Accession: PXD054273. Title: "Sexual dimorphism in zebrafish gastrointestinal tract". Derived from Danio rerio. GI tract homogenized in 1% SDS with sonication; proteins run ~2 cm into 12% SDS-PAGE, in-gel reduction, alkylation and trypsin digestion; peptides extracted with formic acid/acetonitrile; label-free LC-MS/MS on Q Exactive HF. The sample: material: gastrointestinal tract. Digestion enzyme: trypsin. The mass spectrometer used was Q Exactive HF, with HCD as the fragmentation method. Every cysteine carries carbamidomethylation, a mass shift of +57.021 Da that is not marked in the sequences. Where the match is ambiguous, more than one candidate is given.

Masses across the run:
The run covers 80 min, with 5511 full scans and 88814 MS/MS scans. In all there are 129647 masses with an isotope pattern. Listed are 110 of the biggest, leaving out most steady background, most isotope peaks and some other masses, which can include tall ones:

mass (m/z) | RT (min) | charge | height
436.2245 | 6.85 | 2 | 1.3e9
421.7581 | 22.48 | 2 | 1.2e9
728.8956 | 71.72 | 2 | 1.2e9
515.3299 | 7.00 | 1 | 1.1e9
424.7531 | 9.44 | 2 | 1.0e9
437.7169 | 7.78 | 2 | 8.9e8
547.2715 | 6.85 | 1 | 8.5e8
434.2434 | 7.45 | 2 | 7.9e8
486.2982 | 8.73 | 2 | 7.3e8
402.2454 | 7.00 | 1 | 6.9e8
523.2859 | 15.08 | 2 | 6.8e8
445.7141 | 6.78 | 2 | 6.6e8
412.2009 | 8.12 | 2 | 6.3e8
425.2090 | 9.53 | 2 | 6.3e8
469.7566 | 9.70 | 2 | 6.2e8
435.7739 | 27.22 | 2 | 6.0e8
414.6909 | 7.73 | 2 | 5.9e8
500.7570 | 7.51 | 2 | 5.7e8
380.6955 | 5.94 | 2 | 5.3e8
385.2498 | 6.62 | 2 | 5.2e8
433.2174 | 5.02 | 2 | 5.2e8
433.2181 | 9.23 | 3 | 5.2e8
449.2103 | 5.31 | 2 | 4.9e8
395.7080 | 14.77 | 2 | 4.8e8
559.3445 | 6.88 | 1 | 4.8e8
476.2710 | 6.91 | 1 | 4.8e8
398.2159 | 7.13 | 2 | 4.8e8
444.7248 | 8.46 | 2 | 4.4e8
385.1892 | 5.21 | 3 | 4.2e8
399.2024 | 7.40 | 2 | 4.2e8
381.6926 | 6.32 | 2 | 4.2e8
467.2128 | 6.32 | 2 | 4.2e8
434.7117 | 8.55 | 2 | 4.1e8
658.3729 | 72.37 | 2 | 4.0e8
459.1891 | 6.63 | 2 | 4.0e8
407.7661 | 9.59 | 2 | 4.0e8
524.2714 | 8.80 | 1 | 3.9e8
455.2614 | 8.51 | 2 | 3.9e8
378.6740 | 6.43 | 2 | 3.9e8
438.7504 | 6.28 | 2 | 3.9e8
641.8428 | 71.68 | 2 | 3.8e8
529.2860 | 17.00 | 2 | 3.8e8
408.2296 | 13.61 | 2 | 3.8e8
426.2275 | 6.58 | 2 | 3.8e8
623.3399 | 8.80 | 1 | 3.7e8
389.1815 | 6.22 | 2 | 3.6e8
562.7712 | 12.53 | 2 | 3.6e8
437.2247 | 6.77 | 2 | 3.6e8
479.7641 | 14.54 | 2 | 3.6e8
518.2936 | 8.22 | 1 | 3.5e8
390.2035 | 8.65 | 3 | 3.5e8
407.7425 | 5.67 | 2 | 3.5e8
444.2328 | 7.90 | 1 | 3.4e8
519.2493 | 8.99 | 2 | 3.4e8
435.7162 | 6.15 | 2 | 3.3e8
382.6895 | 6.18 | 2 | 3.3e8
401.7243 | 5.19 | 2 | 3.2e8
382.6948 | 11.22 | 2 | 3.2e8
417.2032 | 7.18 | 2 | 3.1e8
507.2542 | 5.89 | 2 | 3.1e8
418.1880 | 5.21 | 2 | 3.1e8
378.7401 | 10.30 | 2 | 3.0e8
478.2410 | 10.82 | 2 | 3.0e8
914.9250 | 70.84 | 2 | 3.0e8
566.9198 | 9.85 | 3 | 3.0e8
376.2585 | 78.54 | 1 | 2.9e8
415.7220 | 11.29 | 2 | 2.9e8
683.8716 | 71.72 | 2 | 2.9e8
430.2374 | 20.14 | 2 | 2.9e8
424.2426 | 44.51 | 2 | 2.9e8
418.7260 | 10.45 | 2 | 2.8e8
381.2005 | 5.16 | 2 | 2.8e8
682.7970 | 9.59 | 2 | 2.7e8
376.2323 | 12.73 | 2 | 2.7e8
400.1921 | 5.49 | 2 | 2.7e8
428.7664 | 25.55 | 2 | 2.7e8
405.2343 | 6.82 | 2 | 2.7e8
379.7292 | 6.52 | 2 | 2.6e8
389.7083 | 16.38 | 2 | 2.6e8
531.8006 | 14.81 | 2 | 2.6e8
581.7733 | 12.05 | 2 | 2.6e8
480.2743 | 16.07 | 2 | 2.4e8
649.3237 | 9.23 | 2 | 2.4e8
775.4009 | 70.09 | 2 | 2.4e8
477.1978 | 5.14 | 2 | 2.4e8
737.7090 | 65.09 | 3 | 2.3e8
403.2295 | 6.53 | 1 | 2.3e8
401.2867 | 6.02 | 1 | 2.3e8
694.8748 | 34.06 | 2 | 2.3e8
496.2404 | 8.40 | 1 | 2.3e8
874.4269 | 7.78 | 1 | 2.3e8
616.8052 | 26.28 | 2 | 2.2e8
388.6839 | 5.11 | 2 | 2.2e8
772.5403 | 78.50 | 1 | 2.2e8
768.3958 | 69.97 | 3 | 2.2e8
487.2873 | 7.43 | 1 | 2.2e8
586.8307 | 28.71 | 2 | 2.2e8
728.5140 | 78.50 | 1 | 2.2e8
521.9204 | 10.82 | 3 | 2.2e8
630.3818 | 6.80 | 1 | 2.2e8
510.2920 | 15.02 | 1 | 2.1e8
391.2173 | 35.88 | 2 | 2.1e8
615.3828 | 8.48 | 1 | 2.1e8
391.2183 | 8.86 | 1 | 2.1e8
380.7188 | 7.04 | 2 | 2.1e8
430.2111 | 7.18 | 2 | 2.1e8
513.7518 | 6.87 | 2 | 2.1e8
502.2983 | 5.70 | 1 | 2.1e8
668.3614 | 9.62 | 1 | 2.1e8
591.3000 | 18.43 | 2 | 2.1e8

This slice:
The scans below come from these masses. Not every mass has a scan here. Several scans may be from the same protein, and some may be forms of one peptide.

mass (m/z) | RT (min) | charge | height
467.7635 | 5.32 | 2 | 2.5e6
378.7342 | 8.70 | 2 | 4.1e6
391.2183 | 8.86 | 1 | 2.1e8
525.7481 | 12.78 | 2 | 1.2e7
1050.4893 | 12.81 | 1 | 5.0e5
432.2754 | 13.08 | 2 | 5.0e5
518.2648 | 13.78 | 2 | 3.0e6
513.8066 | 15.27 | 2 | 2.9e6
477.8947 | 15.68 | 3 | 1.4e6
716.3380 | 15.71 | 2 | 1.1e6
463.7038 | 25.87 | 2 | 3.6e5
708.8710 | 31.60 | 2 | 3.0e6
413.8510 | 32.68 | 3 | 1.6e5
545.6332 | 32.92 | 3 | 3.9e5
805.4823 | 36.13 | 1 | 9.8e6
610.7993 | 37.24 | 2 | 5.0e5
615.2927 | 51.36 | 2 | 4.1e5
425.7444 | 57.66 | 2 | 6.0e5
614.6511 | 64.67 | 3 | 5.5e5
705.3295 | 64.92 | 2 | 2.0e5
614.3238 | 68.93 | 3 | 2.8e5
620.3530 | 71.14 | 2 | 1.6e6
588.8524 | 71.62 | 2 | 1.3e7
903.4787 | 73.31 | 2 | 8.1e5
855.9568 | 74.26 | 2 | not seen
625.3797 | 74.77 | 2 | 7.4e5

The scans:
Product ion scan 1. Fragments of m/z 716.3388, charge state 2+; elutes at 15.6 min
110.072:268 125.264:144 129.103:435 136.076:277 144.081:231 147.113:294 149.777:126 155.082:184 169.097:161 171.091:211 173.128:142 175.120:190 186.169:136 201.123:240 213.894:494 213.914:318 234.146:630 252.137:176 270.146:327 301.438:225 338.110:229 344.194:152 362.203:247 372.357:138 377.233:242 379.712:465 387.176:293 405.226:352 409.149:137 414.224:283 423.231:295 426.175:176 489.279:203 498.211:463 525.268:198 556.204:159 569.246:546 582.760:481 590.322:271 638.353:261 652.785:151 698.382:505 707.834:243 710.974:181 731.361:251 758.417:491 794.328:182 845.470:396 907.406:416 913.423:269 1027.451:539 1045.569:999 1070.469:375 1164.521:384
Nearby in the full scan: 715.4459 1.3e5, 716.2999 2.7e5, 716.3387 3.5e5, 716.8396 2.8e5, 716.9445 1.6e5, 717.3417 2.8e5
Putative peptide: GPLHNCDIYQSK
Confidence: 99%
Close rivals: nothing close
From: Angiotensin-converting enzyme (ace, E7FFA5)
Peaks accounted for:
147.113  y1+
234.146  y2+
362.203  y3+
525.268  y4+
638.353  y5+
913.423  y7+
1027.451  y8+
1164.521  y9+
582.760  y9++
155.082  b2+
405.226  b4+
794.328  b7+
907.406  b8+
1070.469  b9+
129.103  y1-H2O+
344.194  y3-H2O+
377.233  a4+
707.834  precursor-NH3++
110.072  imm H
136.076  imm Y

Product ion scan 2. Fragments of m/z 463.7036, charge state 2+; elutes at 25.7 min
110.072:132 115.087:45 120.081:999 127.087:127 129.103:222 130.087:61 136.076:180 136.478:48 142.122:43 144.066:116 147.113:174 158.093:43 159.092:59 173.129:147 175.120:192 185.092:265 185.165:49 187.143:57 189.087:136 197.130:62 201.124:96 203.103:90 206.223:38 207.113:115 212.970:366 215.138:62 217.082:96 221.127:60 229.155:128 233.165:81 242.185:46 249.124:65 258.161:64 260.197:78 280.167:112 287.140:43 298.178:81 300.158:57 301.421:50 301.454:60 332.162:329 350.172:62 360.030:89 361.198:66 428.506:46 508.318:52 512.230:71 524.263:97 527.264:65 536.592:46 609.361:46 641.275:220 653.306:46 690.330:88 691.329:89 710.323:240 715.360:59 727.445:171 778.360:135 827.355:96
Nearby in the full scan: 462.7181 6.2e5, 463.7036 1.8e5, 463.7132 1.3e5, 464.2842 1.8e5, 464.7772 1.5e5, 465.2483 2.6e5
Putative peptide: DTGEYWR
Confidence: 99%
Close rivals: nothing close
From: Angiotensin-converting enzyme (ace, E7FFA5)
Peaks accounted for:
175.120  y1+
361.198  y2+
524.263  y3+
653.306  y4+
710.323  y5+
217.082  b2+
158.093  y1-NH3+
189.087  a2+
136.076  imm Y
159.092  imm W

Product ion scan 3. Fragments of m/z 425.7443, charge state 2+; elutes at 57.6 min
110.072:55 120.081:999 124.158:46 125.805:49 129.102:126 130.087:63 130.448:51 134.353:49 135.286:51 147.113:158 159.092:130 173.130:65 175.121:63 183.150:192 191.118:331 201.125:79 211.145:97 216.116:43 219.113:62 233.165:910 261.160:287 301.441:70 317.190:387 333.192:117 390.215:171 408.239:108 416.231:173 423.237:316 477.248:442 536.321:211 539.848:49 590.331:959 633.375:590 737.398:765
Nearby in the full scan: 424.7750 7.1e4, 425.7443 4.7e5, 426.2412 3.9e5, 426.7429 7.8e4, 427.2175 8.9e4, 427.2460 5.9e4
Putative peptide: IFLSGWK
Confidence: 99%
Close rivals: nothing close
From: Indoleamine 2,3-dioxygenase 1 (ido1, A2Q0R5)
Peaks accounted for:
147.113  y1+
333.192  y2+
390.215  y3+
477.248  y4+
590.331  y5+
737.398  y6+
261.160  b2+
129.102  y1-H2O+
130.087  y1-NH3+
233.165  a2+
173.130  int. LS-CO
201.125  int. LS
120.081  imm F
159.092  imm W

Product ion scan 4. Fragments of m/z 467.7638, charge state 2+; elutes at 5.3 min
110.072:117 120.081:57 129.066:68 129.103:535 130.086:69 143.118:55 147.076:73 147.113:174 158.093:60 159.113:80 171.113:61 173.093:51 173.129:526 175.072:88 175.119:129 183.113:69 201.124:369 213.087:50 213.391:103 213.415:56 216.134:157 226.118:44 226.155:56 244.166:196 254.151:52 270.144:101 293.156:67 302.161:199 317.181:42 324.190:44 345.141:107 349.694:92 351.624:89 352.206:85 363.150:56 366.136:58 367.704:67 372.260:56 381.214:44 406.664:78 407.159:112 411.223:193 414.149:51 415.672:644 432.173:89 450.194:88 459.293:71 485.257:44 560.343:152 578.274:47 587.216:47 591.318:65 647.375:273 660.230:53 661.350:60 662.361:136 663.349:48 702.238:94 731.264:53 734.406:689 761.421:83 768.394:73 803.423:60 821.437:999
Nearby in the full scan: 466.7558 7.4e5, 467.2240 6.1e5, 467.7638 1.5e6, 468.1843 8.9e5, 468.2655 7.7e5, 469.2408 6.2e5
Putative peptide: ISSSTSKPK
Confidence: 99%
Close rivals: nothing close
From: Receptor for retinol uptake stra6 (stra6, F1RAX4)
Peaks accounted for:
147.113  y1+
244.166  y2+
372.260  y3+
459.293  y4+
560.343  y5+
647.375  y6+
324.190  y6++
734.406  y7+
367.704  y7++
821.437  y8+
411.223  y8++
201.124  b2+
129.103  y1-H2O+
130.086  y1-NH3+
226.155  y2-H2O+
803.423  y8-H2O+
183.113  b2-H2O+
270.144  b3-H2O+
173.129  a2+
147.076  int. SS-CO
175.072  int. SS
216.134  int. SK
317.181  int. TSK
363.150  int. SSST

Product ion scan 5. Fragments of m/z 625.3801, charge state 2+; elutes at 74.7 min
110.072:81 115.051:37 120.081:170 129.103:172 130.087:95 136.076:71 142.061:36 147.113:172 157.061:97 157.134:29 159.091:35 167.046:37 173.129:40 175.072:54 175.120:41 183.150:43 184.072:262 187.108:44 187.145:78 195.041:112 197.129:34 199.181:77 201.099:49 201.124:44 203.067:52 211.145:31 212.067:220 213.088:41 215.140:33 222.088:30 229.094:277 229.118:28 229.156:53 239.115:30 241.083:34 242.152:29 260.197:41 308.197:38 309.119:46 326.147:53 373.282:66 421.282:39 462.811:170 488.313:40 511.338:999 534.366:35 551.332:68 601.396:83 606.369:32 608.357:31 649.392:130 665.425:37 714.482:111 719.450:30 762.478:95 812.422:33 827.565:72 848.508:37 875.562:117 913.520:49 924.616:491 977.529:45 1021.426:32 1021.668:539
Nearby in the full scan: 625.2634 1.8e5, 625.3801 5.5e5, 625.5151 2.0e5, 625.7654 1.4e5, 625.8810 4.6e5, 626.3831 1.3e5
Putative peptide: NNPPLLLDLLK
Confidence: 99%
Close rivals: nothing close
From: Peroxisomal biogenesis factor 11 beta (pex11b, Q0P453)
Peaks accounted for:
147.113  y1+
260.197  y2+
373.282  y3+
488.313  y4+
601.396  y5+
714.482  y6+
827.565  y7+
924.616  y8+
462.811  y8++
1021.668  y9+
511.338  y9++
229.094  b2+
326.147  b3+
129.103  y1-H2O+
130.087  y1-NH3+
212.067  b2-NH3+
309.119  b3-NH3+
201.099  a2+
183.150  int. PL-CO
201.124  int. LD-CO
211.145  int. PL
229.118  int. LD
308.197  int. PPL
421.282  int. PPLL
534.366  int. PPLLL
649.392  int. PPLLLD
665.425  int. PLLLDL

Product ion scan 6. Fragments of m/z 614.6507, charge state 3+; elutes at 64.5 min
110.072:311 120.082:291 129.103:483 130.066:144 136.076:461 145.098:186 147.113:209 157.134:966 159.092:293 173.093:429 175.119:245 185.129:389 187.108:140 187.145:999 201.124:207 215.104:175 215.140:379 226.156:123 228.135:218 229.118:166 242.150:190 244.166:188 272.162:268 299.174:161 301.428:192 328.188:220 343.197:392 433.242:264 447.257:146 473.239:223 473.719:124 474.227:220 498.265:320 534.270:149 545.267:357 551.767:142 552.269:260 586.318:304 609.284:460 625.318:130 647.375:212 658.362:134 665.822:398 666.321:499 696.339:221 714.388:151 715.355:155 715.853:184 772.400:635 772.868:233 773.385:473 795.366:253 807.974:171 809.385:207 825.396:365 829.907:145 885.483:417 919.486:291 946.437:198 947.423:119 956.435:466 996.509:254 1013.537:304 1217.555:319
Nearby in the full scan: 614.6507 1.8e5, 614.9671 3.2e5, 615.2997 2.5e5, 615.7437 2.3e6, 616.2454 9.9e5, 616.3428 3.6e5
Putative peptide: AIIDVIN[Deamidated]GVHYNDIER
Confidence: 98%
Close rivals: nothing close
From: Indoleamine 2,3-dioxygenase 1 (ido1, A2Q0R5)
Peaks accounted for:
175.119  y1+
809.385  y6+
946.437  y7+
473.719  y7++
551.767  y9++
1217.555  y10+
609.284  y10++
665.822  y11++
715.355  y12++
772.868  y13++
185.129  b2+
157.134  a2+
328.188  int. IDV
110.072  imm H
136.076  imm Y
666.321  y11++ isotope
715.853  y12++ isotope

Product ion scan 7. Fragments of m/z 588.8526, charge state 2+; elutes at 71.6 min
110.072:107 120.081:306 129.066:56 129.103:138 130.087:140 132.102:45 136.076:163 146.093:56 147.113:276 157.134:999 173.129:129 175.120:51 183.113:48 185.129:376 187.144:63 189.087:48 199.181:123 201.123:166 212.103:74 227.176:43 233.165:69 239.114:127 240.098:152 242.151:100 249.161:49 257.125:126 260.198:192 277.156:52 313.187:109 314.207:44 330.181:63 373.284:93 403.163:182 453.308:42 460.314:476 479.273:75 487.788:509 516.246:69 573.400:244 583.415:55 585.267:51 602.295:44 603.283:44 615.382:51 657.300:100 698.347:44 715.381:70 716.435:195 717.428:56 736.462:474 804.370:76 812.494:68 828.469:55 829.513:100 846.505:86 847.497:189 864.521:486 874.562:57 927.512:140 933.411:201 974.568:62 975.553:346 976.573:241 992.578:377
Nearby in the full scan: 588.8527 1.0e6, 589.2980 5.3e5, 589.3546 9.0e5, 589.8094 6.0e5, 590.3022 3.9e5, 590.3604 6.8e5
Putative peptide: ALQQYLSLLK
Confidence: 99%
Close rivals: nothing close
From: Peroxisomal membrane protein 2 (pxmp2, Q66HU7)
Peaks accounted for:
147.113  y1+
260.198  y2+
373.284  y3+
460.314  y4+
573.400  y5+
736.462  y6+
864.521  y7+
992.578  y8+
185.129  b2+
313.187  b3+
129.103  y1-H2O+
130.087  y1-NH3+
846.505  y7-H2O+
847.497  y7-NH3+
974.568  y8-H2O+
975.553  y8-NH3+
487.788  y8-H2O++
157.134  a2+
173.129  int. LS-CO
183.113  int. LS-H2O
199.181  int. LL-CO
201.123  int. LS
227.176  int. LL
242.151  int. LQ
249.161  int. YL-CO
257.125  int. QQ
277.156  int. YL
314.207  int. LSL
136.076  imm Y

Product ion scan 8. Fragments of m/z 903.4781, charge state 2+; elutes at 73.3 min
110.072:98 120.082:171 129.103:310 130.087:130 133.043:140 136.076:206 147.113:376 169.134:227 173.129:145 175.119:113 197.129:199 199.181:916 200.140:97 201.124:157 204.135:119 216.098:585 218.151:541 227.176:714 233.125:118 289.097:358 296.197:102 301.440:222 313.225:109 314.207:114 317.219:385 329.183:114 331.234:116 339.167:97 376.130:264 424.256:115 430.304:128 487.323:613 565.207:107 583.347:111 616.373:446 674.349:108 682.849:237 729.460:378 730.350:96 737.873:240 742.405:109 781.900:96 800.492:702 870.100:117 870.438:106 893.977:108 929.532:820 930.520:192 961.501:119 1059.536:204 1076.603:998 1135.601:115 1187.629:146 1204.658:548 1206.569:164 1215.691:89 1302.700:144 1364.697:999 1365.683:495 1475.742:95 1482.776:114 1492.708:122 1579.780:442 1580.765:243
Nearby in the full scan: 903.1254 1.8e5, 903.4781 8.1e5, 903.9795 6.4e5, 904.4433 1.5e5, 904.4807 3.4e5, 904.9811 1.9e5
Putative peptide: LLSQCQFEALEGLVAK
Confidence: 99%
Close rivals: nothing close
From: M-AAA protease-interacting protein 1, mitochondrial (maip1, Q32LQ2)
Peaks accounted for:
147.113  y1+
218.151  y2+
317.219  y3+
430.304  y4+
487.323  y5+
616.373  y6+
729.460  y7+
800.492  y8+
929.532  y9+
1076.603  y10+
1204.658  y11+
1364.697  y12+
682.849  y12++
1579.780  y14+
227.176  b2+
314.207  b3+
730.350  b6+
129.103  y1-H2O+
130.087  y1-NH3+
200.140  y2-H2O+
201.124  y2-NH3+
1187.629  y11-NH3+
1475.742  y13-NH3+
737.873  y13-H2O++
296.197  b3-H2O+
424.256  b4-H2O+
199.181  a2+
216.098  int. SQ
289.097  int. QC
329.183  int. LSQ
376.130  int. SQC
565.207  int. CQFE
120.082  imm F
133.043  imm C(cam)

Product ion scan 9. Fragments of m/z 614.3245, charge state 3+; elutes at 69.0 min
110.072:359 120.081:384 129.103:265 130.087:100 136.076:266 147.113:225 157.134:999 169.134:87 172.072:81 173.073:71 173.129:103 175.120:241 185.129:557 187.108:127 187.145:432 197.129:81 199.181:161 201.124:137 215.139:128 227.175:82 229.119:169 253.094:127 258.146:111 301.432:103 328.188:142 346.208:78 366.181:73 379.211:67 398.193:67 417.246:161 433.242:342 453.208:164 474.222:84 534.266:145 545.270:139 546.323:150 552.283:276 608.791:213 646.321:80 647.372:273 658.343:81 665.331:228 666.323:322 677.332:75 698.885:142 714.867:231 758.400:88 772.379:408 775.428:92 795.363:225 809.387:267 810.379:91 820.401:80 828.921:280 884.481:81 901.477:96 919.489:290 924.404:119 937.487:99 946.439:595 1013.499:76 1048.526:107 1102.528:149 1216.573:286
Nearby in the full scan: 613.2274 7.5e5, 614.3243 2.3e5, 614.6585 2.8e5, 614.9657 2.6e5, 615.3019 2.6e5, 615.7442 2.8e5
Against scan 6, the neutral mass is about 0.98 Da lighter. The peaks in common include that scan's b2+, y1+, y6+ and y7+. Moved by the same mass, divided by the ion's charge: scan 6's y10+ to 1216.573, y10++ to 608.791, y11++ to 665.331, y12++ to 714.867, y13++ to 772.379.
Putative peptide: AIIDVINGVHYNDIER
Confidence: 99%
Close rivals: nothing close
From: Indoleamine 2,3-dioxygenase 1 (ido1, A2Q0R5)
Peaks accounted for:
175.120  y1+
417.246  y3+
646.321  y5+
809.387  y6+
946.439  y7+
1102.528  y9+
1216.573  y10+
608.791  y10++
665.331  y11++
714.867  y12++
772.379  y13++
828.921  y14++
185.129  b2+
820.401  y14-NH3++
157.134  a2+
172.072  int. NG
199.181  int. II-CO
201.124  int. ID-CO
227.175  int. II
229.119  int. ID
328.188  int. IDV
110.072  imm H
136.076  imm Y
Another precursor seems to contribute: HDLSVNEEGSQTISAQK/3 at m/z 614.97, with y1+ 147.113, b2+ 253.094, y3+ 346.208, b3+ 366.181, y4+ 433.242, b4+ 453.208, y5+ 546.323, b5+ 552.283, y6+ 647.372, b6+ 666.323, y7+ 775.428, b7+ 795.363, y9+ 919.489, b8+ 924.404, y10+ 1048.526

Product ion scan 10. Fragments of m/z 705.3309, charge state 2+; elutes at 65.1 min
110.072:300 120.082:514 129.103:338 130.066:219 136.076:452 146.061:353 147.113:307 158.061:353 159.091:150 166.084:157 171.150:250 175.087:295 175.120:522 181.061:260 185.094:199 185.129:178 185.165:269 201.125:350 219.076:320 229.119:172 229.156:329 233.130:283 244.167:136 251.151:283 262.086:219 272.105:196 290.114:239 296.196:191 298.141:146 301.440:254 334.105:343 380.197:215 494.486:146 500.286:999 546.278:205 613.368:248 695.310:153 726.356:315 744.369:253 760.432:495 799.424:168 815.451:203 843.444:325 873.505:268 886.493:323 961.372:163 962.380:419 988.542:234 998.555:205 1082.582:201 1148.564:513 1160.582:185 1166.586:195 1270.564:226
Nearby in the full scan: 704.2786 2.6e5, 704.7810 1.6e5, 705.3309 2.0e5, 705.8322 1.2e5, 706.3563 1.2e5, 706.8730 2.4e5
Putative peptide: NM[Oxidation]CDIFIPLDR
Confidence: 99%
Close rivals: nothing close
From: Peroxisomal biogenesis factor 11 beta (pex11b, Q0P453)
Peaks accounted for:
175.120  y1+
500.286  y4+
613.368  y5+
760.432  y6+
873.505  y7+
988.542  y8+
1148.564  y9+
262.086  b2+
120.082  imm F

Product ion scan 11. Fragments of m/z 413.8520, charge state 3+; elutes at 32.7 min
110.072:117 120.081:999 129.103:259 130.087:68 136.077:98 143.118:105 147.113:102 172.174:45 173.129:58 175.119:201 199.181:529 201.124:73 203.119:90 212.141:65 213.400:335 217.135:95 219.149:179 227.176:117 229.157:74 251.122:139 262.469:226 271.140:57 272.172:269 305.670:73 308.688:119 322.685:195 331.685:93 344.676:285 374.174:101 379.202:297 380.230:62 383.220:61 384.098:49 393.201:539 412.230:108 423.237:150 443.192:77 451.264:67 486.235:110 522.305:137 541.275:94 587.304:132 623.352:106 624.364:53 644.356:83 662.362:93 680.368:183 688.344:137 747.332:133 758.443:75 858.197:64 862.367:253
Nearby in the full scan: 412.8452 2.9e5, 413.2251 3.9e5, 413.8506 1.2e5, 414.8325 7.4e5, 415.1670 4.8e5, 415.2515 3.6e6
Putative peptide: no reliable match

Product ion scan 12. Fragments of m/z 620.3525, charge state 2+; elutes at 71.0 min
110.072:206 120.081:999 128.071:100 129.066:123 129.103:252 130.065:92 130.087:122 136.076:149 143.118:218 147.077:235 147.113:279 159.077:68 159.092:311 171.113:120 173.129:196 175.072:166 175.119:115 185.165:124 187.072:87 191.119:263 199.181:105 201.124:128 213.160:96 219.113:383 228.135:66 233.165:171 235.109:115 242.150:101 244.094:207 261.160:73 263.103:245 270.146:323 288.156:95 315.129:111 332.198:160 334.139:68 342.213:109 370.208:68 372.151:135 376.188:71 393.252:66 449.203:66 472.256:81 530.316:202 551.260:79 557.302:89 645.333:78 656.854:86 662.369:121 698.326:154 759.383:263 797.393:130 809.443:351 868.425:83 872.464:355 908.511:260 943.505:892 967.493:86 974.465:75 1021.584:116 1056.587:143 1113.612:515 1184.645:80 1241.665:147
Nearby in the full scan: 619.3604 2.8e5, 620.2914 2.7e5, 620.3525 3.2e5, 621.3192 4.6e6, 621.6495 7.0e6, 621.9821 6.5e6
Putative peptide: AFIVFTEAITK
Confidence: 99%
Close rivals: nothing close
From: Transporter (slc6a19a.1, Q1RLZ0)
Peaks accounted for:
147.113  y1+
662.369  y6+
809.443  y7+
908.511  y8+
219.113  b2+
332.198  b3+
129.103  y1-H2O+
130.087  y1-NH3+
191.119  a2+
449.203  int. FTEA
120.081  imm F

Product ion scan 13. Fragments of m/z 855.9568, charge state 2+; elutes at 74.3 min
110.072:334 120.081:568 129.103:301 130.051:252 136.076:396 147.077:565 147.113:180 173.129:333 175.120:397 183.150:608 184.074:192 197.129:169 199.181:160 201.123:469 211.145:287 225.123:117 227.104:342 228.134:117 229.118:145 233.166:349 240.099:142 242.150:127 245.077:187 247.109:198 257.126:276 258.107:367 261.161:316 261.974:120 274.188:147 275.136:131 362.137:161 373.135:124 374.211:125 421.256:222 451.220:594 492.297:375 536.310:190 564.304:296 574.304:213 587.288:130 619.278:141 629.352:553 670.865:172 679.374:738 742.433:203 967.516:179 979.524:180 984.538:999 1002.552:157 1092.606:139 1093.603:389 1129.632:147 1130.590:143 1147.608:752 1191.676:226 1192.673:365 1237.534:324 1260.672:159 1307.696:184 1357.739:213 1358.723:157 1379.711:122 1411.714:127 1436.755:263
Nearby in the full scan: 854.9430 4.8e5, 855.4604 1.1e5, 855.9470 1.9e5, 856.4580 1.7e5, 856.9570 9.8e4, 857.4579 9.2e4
Putative peptide: [Gln->pyro-Glu]-QLEPLYQNLHAFVR
Confidence: 90%
Close rivals: nothing close
From: Angiotensin-converting enzyme (ace, E7FFA5)
Peaks accounted for:
175.120  y1+
274.188  y2+
421.256  y3+
492.297  y4+
629.352  y5+
742.433  y6+
984.538  y8+
1147.608  y9+
574.304  y9++
1357.739  y11+
679.374  y11++
225.123  b2+
451.220  b4+
564.304  b5+
967.516  y8-NH3+
670.865  y11-NH3++
197.129  a2+
536.310  a5+
183.150  int. PL-CO
211.145  int. PL
227.104  int. EP
228.134  int. NL
374.211  int. PLY
110.072  imm H
120.081  imm F
136.076  imm Y

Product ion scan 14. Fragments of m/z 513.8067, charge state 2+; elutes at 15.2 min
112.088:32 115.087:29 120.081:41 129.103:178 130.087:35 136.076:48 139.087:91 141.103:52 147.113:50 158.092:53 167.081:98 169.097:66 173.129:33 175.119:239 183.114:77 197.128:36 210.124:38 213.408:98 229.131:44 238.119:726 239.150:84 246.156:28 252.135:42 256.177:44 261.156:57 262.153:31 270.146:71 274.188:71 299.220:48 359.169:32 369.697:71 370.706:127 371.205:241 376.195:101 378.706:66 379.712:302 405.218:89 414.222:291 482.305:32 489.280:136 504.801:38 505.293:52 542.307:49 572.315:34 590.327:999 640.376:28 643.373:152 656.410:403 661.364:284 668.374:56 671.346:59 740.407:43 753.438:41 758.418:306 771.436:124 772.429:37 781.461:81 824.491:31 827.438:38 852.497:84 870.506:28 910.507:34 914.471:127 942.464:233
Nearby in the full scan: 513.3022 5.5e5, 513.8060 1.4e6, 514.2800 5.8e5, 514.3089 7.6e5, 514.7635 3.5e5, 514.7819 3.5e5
Putative peptide: VRDPSLLAR
Confidence: 98%
Close rivals: nothing close
From: Peroxisomal membrane protein 2 (pxmp2, Q66HU7)
Peaks accounted for:
175.119  y1+
246.156  y2+
656.410  y6+
771.436  y7+
256.177  b2+
371.205  b3+
668.374  b6+
781.461  b7+
852.497  b8+
158.092  y1-NH3+
229.131  y2-NH3+
910.507  y8-NH3+
239.150  b2-NH3+
640.376  a6+
504.801  precursor-H2O++
505.293  precursor-NH3++
112.088  imm R-NH3

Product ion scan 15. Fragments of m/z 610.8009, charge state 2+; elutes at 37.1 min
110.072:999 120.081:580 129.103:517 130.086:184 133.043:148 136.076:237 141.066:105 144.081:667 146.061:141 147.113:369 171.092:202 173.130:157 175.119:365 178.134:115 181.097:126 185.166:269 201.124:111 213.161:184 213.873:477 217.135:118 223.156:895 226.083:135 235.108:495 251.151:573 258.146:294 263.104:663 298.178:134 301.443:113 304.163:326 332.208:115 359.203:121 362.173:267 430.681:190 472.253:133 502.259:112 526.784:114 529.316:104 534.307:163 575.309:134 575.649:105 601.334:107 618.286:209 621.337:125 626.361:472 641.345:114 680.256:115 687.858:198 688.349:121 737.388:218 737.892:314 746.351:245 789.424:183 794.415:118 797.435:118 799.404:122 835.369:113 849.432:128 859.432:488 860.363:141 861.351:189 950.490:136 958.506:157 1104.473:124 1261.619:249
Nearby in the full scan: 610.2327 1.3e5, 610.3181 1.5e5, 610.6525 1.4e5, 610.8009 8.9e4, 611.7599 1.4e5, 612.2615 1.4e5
Putative peptide: DFVLQQADER
Confidence: 99%
Close rivals: nothing close
From: Indoleamine 2,3-dioxygenase 1 (ido1, A2Q0R5)
Peaks accounted for:
175.119  y1+
304.163  y2+
618.286  y5+
746.351  y6+
859.432  y7+
958.506  y8+
263.104  b2+
362.173  b3+
235.108  a2+
120.081  imm F

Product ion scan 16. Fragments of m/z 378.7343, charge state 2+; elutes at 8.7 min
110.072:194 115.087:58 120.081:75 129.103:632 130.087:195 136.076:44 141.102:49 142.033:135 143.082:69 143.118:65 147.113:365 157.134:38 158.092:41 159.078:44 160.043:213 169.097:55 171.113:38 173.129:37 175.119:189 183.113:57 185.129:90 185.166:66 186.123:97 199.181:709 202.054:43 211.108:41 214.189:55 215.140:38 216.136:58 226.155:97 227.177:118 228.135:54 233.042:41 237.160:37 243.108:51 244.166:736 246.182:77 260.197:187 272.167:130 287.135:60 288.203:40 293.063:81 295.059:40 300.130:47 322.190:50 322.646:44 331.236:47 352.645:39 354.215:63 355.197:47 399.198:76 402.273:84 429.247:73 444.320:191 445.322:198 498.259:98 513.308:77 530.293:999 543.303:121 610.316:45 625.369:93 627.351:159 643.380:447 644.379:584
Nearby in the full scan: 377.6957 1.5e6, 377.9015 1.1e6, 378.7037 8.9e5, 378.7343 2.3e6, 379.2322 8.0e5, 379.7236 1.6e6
Putative peptide: IITGQPK
Confidence: 75%
Close rivals: nothing close
From: Angiotensin-converting enzyme (ace, E7FFA5), if the peptide is right
Peaks accounted for:
147.113  y1+
244.166  y2+
429.247  y4+
530.293  y5+
643.380  y6+
322.190  y6++
227.177  b2+
513.308  b5+
129.103  y1-H2O+
130.087  y1-NH3+
226.155  y2-H2O+
354.215  y3-H2O+
355.197  y3-NH3+
625.369  y6-H2O+
199.181  a2+
159.078  int. TG
215.140  int. IT
287.135  int. TGQ

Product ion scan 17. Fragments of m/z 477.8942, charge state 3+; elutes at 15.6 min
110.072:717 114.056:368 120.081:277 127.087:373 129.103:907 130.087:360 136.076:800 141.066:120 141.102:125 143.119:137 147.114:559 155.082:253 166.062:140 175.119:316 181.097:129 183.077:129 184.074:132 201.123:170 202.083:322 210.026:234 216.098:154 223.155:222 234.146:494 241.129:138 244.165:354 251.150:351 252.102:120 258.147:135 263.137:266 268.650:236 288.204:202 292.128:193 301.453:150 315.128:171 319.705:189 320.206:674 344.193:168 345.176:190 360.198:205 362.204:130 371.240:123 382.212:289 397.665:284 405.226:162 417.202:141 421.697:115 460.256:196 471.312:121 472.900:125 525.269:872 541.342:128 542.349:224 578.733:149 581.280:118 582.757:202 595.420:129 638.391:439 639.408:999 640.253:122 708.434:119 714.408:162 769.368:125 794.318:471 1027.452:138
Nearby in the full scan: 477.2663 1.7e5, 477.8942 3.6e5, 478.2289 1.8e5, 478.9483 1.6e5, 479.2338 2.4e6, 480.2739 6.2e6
The same neutral mass as scan 1, at another charge and at about the same time. The peaks in common include that scan's b4+, b7+, y1+, y2+, y3+, y4+, y8+ and y9++.
Putative peptide: GPLHNCDIYQSK
Confidence: 99%
Close rivals: nothing close
From: Angiotensin-converting enzyme (ace, E7FFA5)
Peaks accounted for:
147.114  y1+
234.146  y2+
362.204  y3+
525.269  y4+
263.137  y4++
1027.452  y8+
582.757  y9++
155.082  b2+
405.226  b4+
794.318  b7+
397.665  b7++
129.103  y1-H2O+
130.087  y1-NH3+
344.193  y3-H2O+
345.176  y3-NH3+
127.087  a2+
110.072  imm H
136.076  imm Y

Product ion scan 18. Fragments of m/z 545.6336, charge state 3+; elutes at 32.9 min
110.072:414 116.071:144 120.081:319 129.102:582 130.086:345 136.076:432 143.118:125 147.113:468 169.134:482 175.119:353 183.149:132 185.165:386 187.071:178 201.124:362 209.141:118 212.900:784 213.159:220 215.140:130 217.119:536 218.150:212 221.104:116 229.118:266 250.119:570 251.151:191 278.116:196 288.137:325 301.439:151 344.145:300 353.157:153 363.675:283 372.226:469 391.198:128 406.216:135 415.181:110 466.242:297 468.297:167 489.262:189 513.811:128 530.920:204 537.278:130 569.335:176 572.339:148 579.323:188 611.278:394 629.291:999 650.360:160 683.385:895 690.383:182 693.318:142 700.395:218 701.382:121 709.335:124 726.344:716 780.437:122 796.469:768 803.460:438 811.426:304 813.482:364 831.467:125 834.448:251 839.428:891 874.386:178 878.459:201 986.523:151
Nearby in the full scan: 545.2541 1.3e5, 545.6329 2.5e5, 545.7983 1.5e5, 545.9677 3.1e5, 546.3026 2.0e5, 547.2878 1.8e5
Putative peptide: ELRDDPIINTHLAK
Confidence: 99%
Close rivals: nothing close
From: 26S proteasome non-ATPase regulatory subunit 11B (psmd11b, F1QGH9)
Peaks accounted for:
147.113  y1+
218.150  y2+
468.297  y4+
683.385  y6+
796.469  y7+
629.291  b5+
726.344  b6+
363.675  b6++
839.428  b7+
129.102  y1-H2O+
130.086  y1-NH3+
201.124  y2-NH3+
611.278  b5-H2O+
215.140  a2+
353.157  int. NTH
466.242  int. INTH
110.072  imm H

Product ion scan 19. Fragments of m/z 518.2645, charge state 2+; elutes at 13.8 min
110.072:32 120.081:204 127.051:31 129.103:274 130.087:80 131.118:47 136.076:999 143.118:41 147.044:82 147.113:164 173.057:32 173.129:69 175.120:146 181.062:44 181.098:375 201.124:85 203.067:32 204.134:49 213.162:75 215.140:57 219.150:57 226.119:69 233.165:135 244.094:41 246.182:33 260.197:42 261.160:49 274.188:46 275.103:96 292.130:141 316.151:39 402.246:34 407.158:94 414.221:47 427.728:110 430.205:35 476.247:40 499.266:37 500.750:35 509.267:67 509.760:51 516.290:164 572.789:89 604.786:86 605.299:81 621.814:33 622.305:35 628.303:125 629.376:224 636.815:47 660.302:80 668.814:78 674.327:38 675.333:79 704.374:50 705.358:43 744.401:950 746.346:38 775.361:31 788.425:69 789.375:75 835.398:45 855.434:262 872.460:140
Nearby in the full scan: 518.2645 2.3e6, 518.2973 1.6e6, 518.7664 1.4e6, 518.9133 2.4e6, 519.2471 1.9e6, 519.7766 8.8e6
Putative peptide: no peptide assigned

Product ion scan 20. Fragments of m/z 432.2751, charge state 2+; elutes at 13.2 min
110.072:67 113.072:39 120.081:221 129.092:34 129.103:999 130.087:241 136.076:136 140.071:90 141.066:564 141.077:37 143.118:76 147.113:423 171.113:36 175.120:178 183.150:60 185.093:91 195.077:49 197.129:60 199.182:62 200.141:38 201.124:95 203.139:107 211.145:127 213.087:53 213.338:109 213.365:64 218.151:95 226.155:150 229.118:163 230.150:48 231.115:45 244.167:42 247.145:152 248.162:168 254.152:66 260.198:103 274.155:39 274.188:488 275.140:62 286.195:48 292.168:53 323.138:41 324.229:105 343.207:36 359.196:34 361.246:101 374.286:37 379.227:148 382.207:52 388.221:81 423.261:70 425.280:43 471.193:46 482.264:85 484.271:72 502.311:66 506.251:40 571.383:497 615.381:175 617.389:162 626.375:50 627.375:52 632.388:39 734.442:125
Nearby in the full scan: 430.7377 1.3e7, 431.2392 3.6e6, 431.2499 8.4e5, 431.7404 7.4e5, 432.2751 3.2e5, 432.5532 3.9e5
Putative peptide: KYPIITK with an M+1 precursor
Confidence: 95%
Close rivals: nothing close
From: Peroxisomal membrane protein 2 (pxmp2, Q66HU7)
Peaks accounted for:
147.113  y1+
248.162  y2+
361.246  y3+
571.383  y5+
286.195  y5++
734.442  y6+
292.168  b2+
502.311  b4+
615.381  b5+
129.103  y1-H2O+
130.087  y1-NH3+
230.150  y2-H2O+
274.155  b2-H2O+
275.140  b2-NH3+
423.261  precursor-NH3++
324.229  int. PII
425.280  int. PIIT
136.076  imm Y

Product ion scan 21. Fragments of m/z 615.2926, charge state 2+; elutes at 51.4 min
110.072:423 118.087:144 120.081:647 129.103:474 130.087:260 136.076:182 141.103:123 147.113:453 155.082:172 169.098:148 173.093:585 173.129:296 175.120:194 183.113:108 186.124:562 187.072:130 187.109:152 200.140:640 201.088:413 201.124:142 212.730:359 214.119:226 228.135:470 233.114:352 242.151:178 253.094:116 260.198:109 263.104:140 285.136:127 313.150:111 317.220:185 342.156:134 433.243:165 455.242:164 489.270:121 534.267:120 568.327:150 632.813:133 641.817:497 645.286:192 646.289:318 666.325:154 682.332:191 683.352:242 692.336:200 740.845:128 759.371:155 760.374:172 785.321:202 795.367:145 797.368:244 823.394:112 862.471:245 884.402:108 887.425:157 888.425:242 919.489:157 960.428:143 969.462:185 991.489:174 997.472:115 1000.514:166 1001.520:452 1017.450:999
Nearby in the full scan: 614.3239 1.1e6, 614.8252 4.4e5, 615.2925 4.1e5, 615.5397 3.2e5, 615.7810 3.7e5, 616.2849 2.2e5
Putative peptide: FHGILDQGEDV
Confidence: 90%
Close rivals: nothing close
From: 26S proteasome non-ATPase regulatory subunit 11B (psmd11b, F1QGH9)
Peaks accounted for:
118.087  y1+
233.114  y2+
888.425  y8+
285.136  b2+
342.156  b3+
455.242  b4+
568.327  b5+
683.352  b6+
997.472  b9+
110.072  imm H
120.081  imm F

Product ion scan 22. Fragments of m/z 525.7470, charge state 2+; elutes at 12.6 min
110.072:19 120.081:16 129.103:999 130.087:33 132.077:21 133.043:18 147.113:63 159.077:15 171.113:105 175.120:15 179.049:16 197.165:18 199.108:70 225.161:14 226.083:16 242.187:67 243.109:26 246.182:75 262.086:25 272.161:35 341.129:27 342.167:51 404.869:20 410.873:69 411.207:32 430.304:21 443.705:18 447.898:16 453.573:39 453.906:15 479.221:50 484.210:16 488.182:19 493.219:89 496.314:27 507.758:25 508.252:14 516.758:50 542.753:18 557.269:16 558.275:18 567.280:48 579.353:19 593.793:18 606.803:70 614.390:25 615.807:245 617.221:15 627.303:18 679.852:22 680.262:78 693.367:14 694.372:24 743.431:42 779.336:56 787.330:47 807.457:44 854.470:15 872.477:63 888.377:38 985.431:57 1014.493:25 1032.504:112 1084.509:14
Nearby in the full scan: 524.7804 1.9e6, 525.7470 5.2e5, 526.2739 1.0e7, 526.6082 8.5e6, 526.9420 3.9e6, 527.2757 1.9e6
Putative peptide: TGLVSECER
Confidence: 90%
Close rivals: nothing close
From: Transporter (slc6a19a.1, Q1RLZ0)
Peaks accounted for:
175.120  y1+
680.262  y5+
779.336  y6+
159.077  b2+
272.161  b3+
133.043  imm C(cam)

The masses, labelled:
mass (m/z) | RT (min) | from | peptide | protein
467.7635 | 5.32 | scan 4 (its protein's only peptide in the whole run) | ISSSTSKPK | stra6 (rests on one peptide)
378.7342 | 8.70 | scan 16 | IITGQPK (uncertain) | ace, if the peptide is right
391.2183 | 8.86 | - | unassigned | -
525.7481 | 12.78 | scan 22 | TGLVSECER | slc6a19a.1
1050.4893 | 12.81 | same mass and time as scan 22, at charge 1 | TGLVSECER | slc6a19a.1
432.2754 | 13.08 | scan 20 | KYPIITK with an M+1 precursor | pxmp2
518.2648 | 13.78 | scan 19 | unassigned | -
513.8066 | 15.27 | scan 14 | VRDPSLLAR | pxmp2
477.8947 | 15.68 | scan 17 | GPLHNCDIYQSK | ace
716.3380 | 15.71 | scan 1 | GPLHNCDIYQSK | ace
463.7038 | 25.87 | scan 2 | DTGEYWR | ace
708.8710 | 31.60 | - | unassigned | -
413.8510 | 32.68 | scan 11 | unassigned | -
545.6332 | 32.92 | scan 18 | ELRDDPIINTHLAK | psmd11b
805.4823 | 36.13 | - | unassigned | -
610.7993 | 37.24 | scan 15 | DFVLQQADER | ido1
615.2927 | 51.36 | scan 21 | FHGILDQGEDV | psmd11b
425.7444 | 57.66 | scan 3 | IFLSGWK | ido1
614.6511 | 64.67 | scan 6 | AIIDVIN[Deamidated]GVHYNDIER | ido1
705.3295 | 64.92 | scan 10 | NM[Oxidation]CDIFIPLDR | pex11b
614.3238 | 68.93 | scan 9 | AIIDVINGVHYNDIER | ido1
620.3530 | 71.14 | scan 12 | AFIVFTEAITK | slc6a19a.1
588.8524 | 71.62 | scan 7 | ALQQYLSLLK | pxmp2
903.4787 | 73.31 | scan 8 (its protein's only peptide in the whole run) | LLSQCQFEALEGLVAK | maip1 (rests on one peptide)
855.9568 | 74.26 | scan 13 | [Gln->pyro-Glu]-QLEPLYQNLHAFVR | ace
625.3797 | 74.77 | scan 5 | NNPPLLLDLLK | pex11b

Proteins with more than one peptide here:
- Scans 1, 2, 13 and 17: 3 peptides of Angiotensin-converting enzyme (ace, E7FFA5). These scans cover residues 250-256, 274-287 and 1178-1189 of its 1324 residues. Scan 16 may belong here too.
- Scans 3, 6, 9 and 15: 3 peptides of Indoleamine 2,3-dioxygenase 1 (ido1, A2Q0R5). These scans cover residues 182-197, 234-240 and 317-326 of its 435 residues.
- Scans 5 and 10: 2 peptides of Peroxisomal biogenesis factor 11 beta (pex11b, Q0P453). These scans cover residues 210-231 of its 266 residues.
- Scans 7, 14 and 20: 3 peptides of Peroxisomal membrane protein 2 (pxmp2, Q66HU7). These scans cover residues 8-33 of its 194 residues.
- Scans 12 and 22: 2 peptides of Transporter (slc6a19a.1, Q1RLZ0). These scans cover residues 190-198 and 429-439 of its 660 residues.
- Scans 18 and 21: 2 peptides of 26S proteasome non-ATPase regulatory subunit 11B (psmd11b, F1QGH9). These scans cover residues 312-325 and 374-384 of its 422 residues.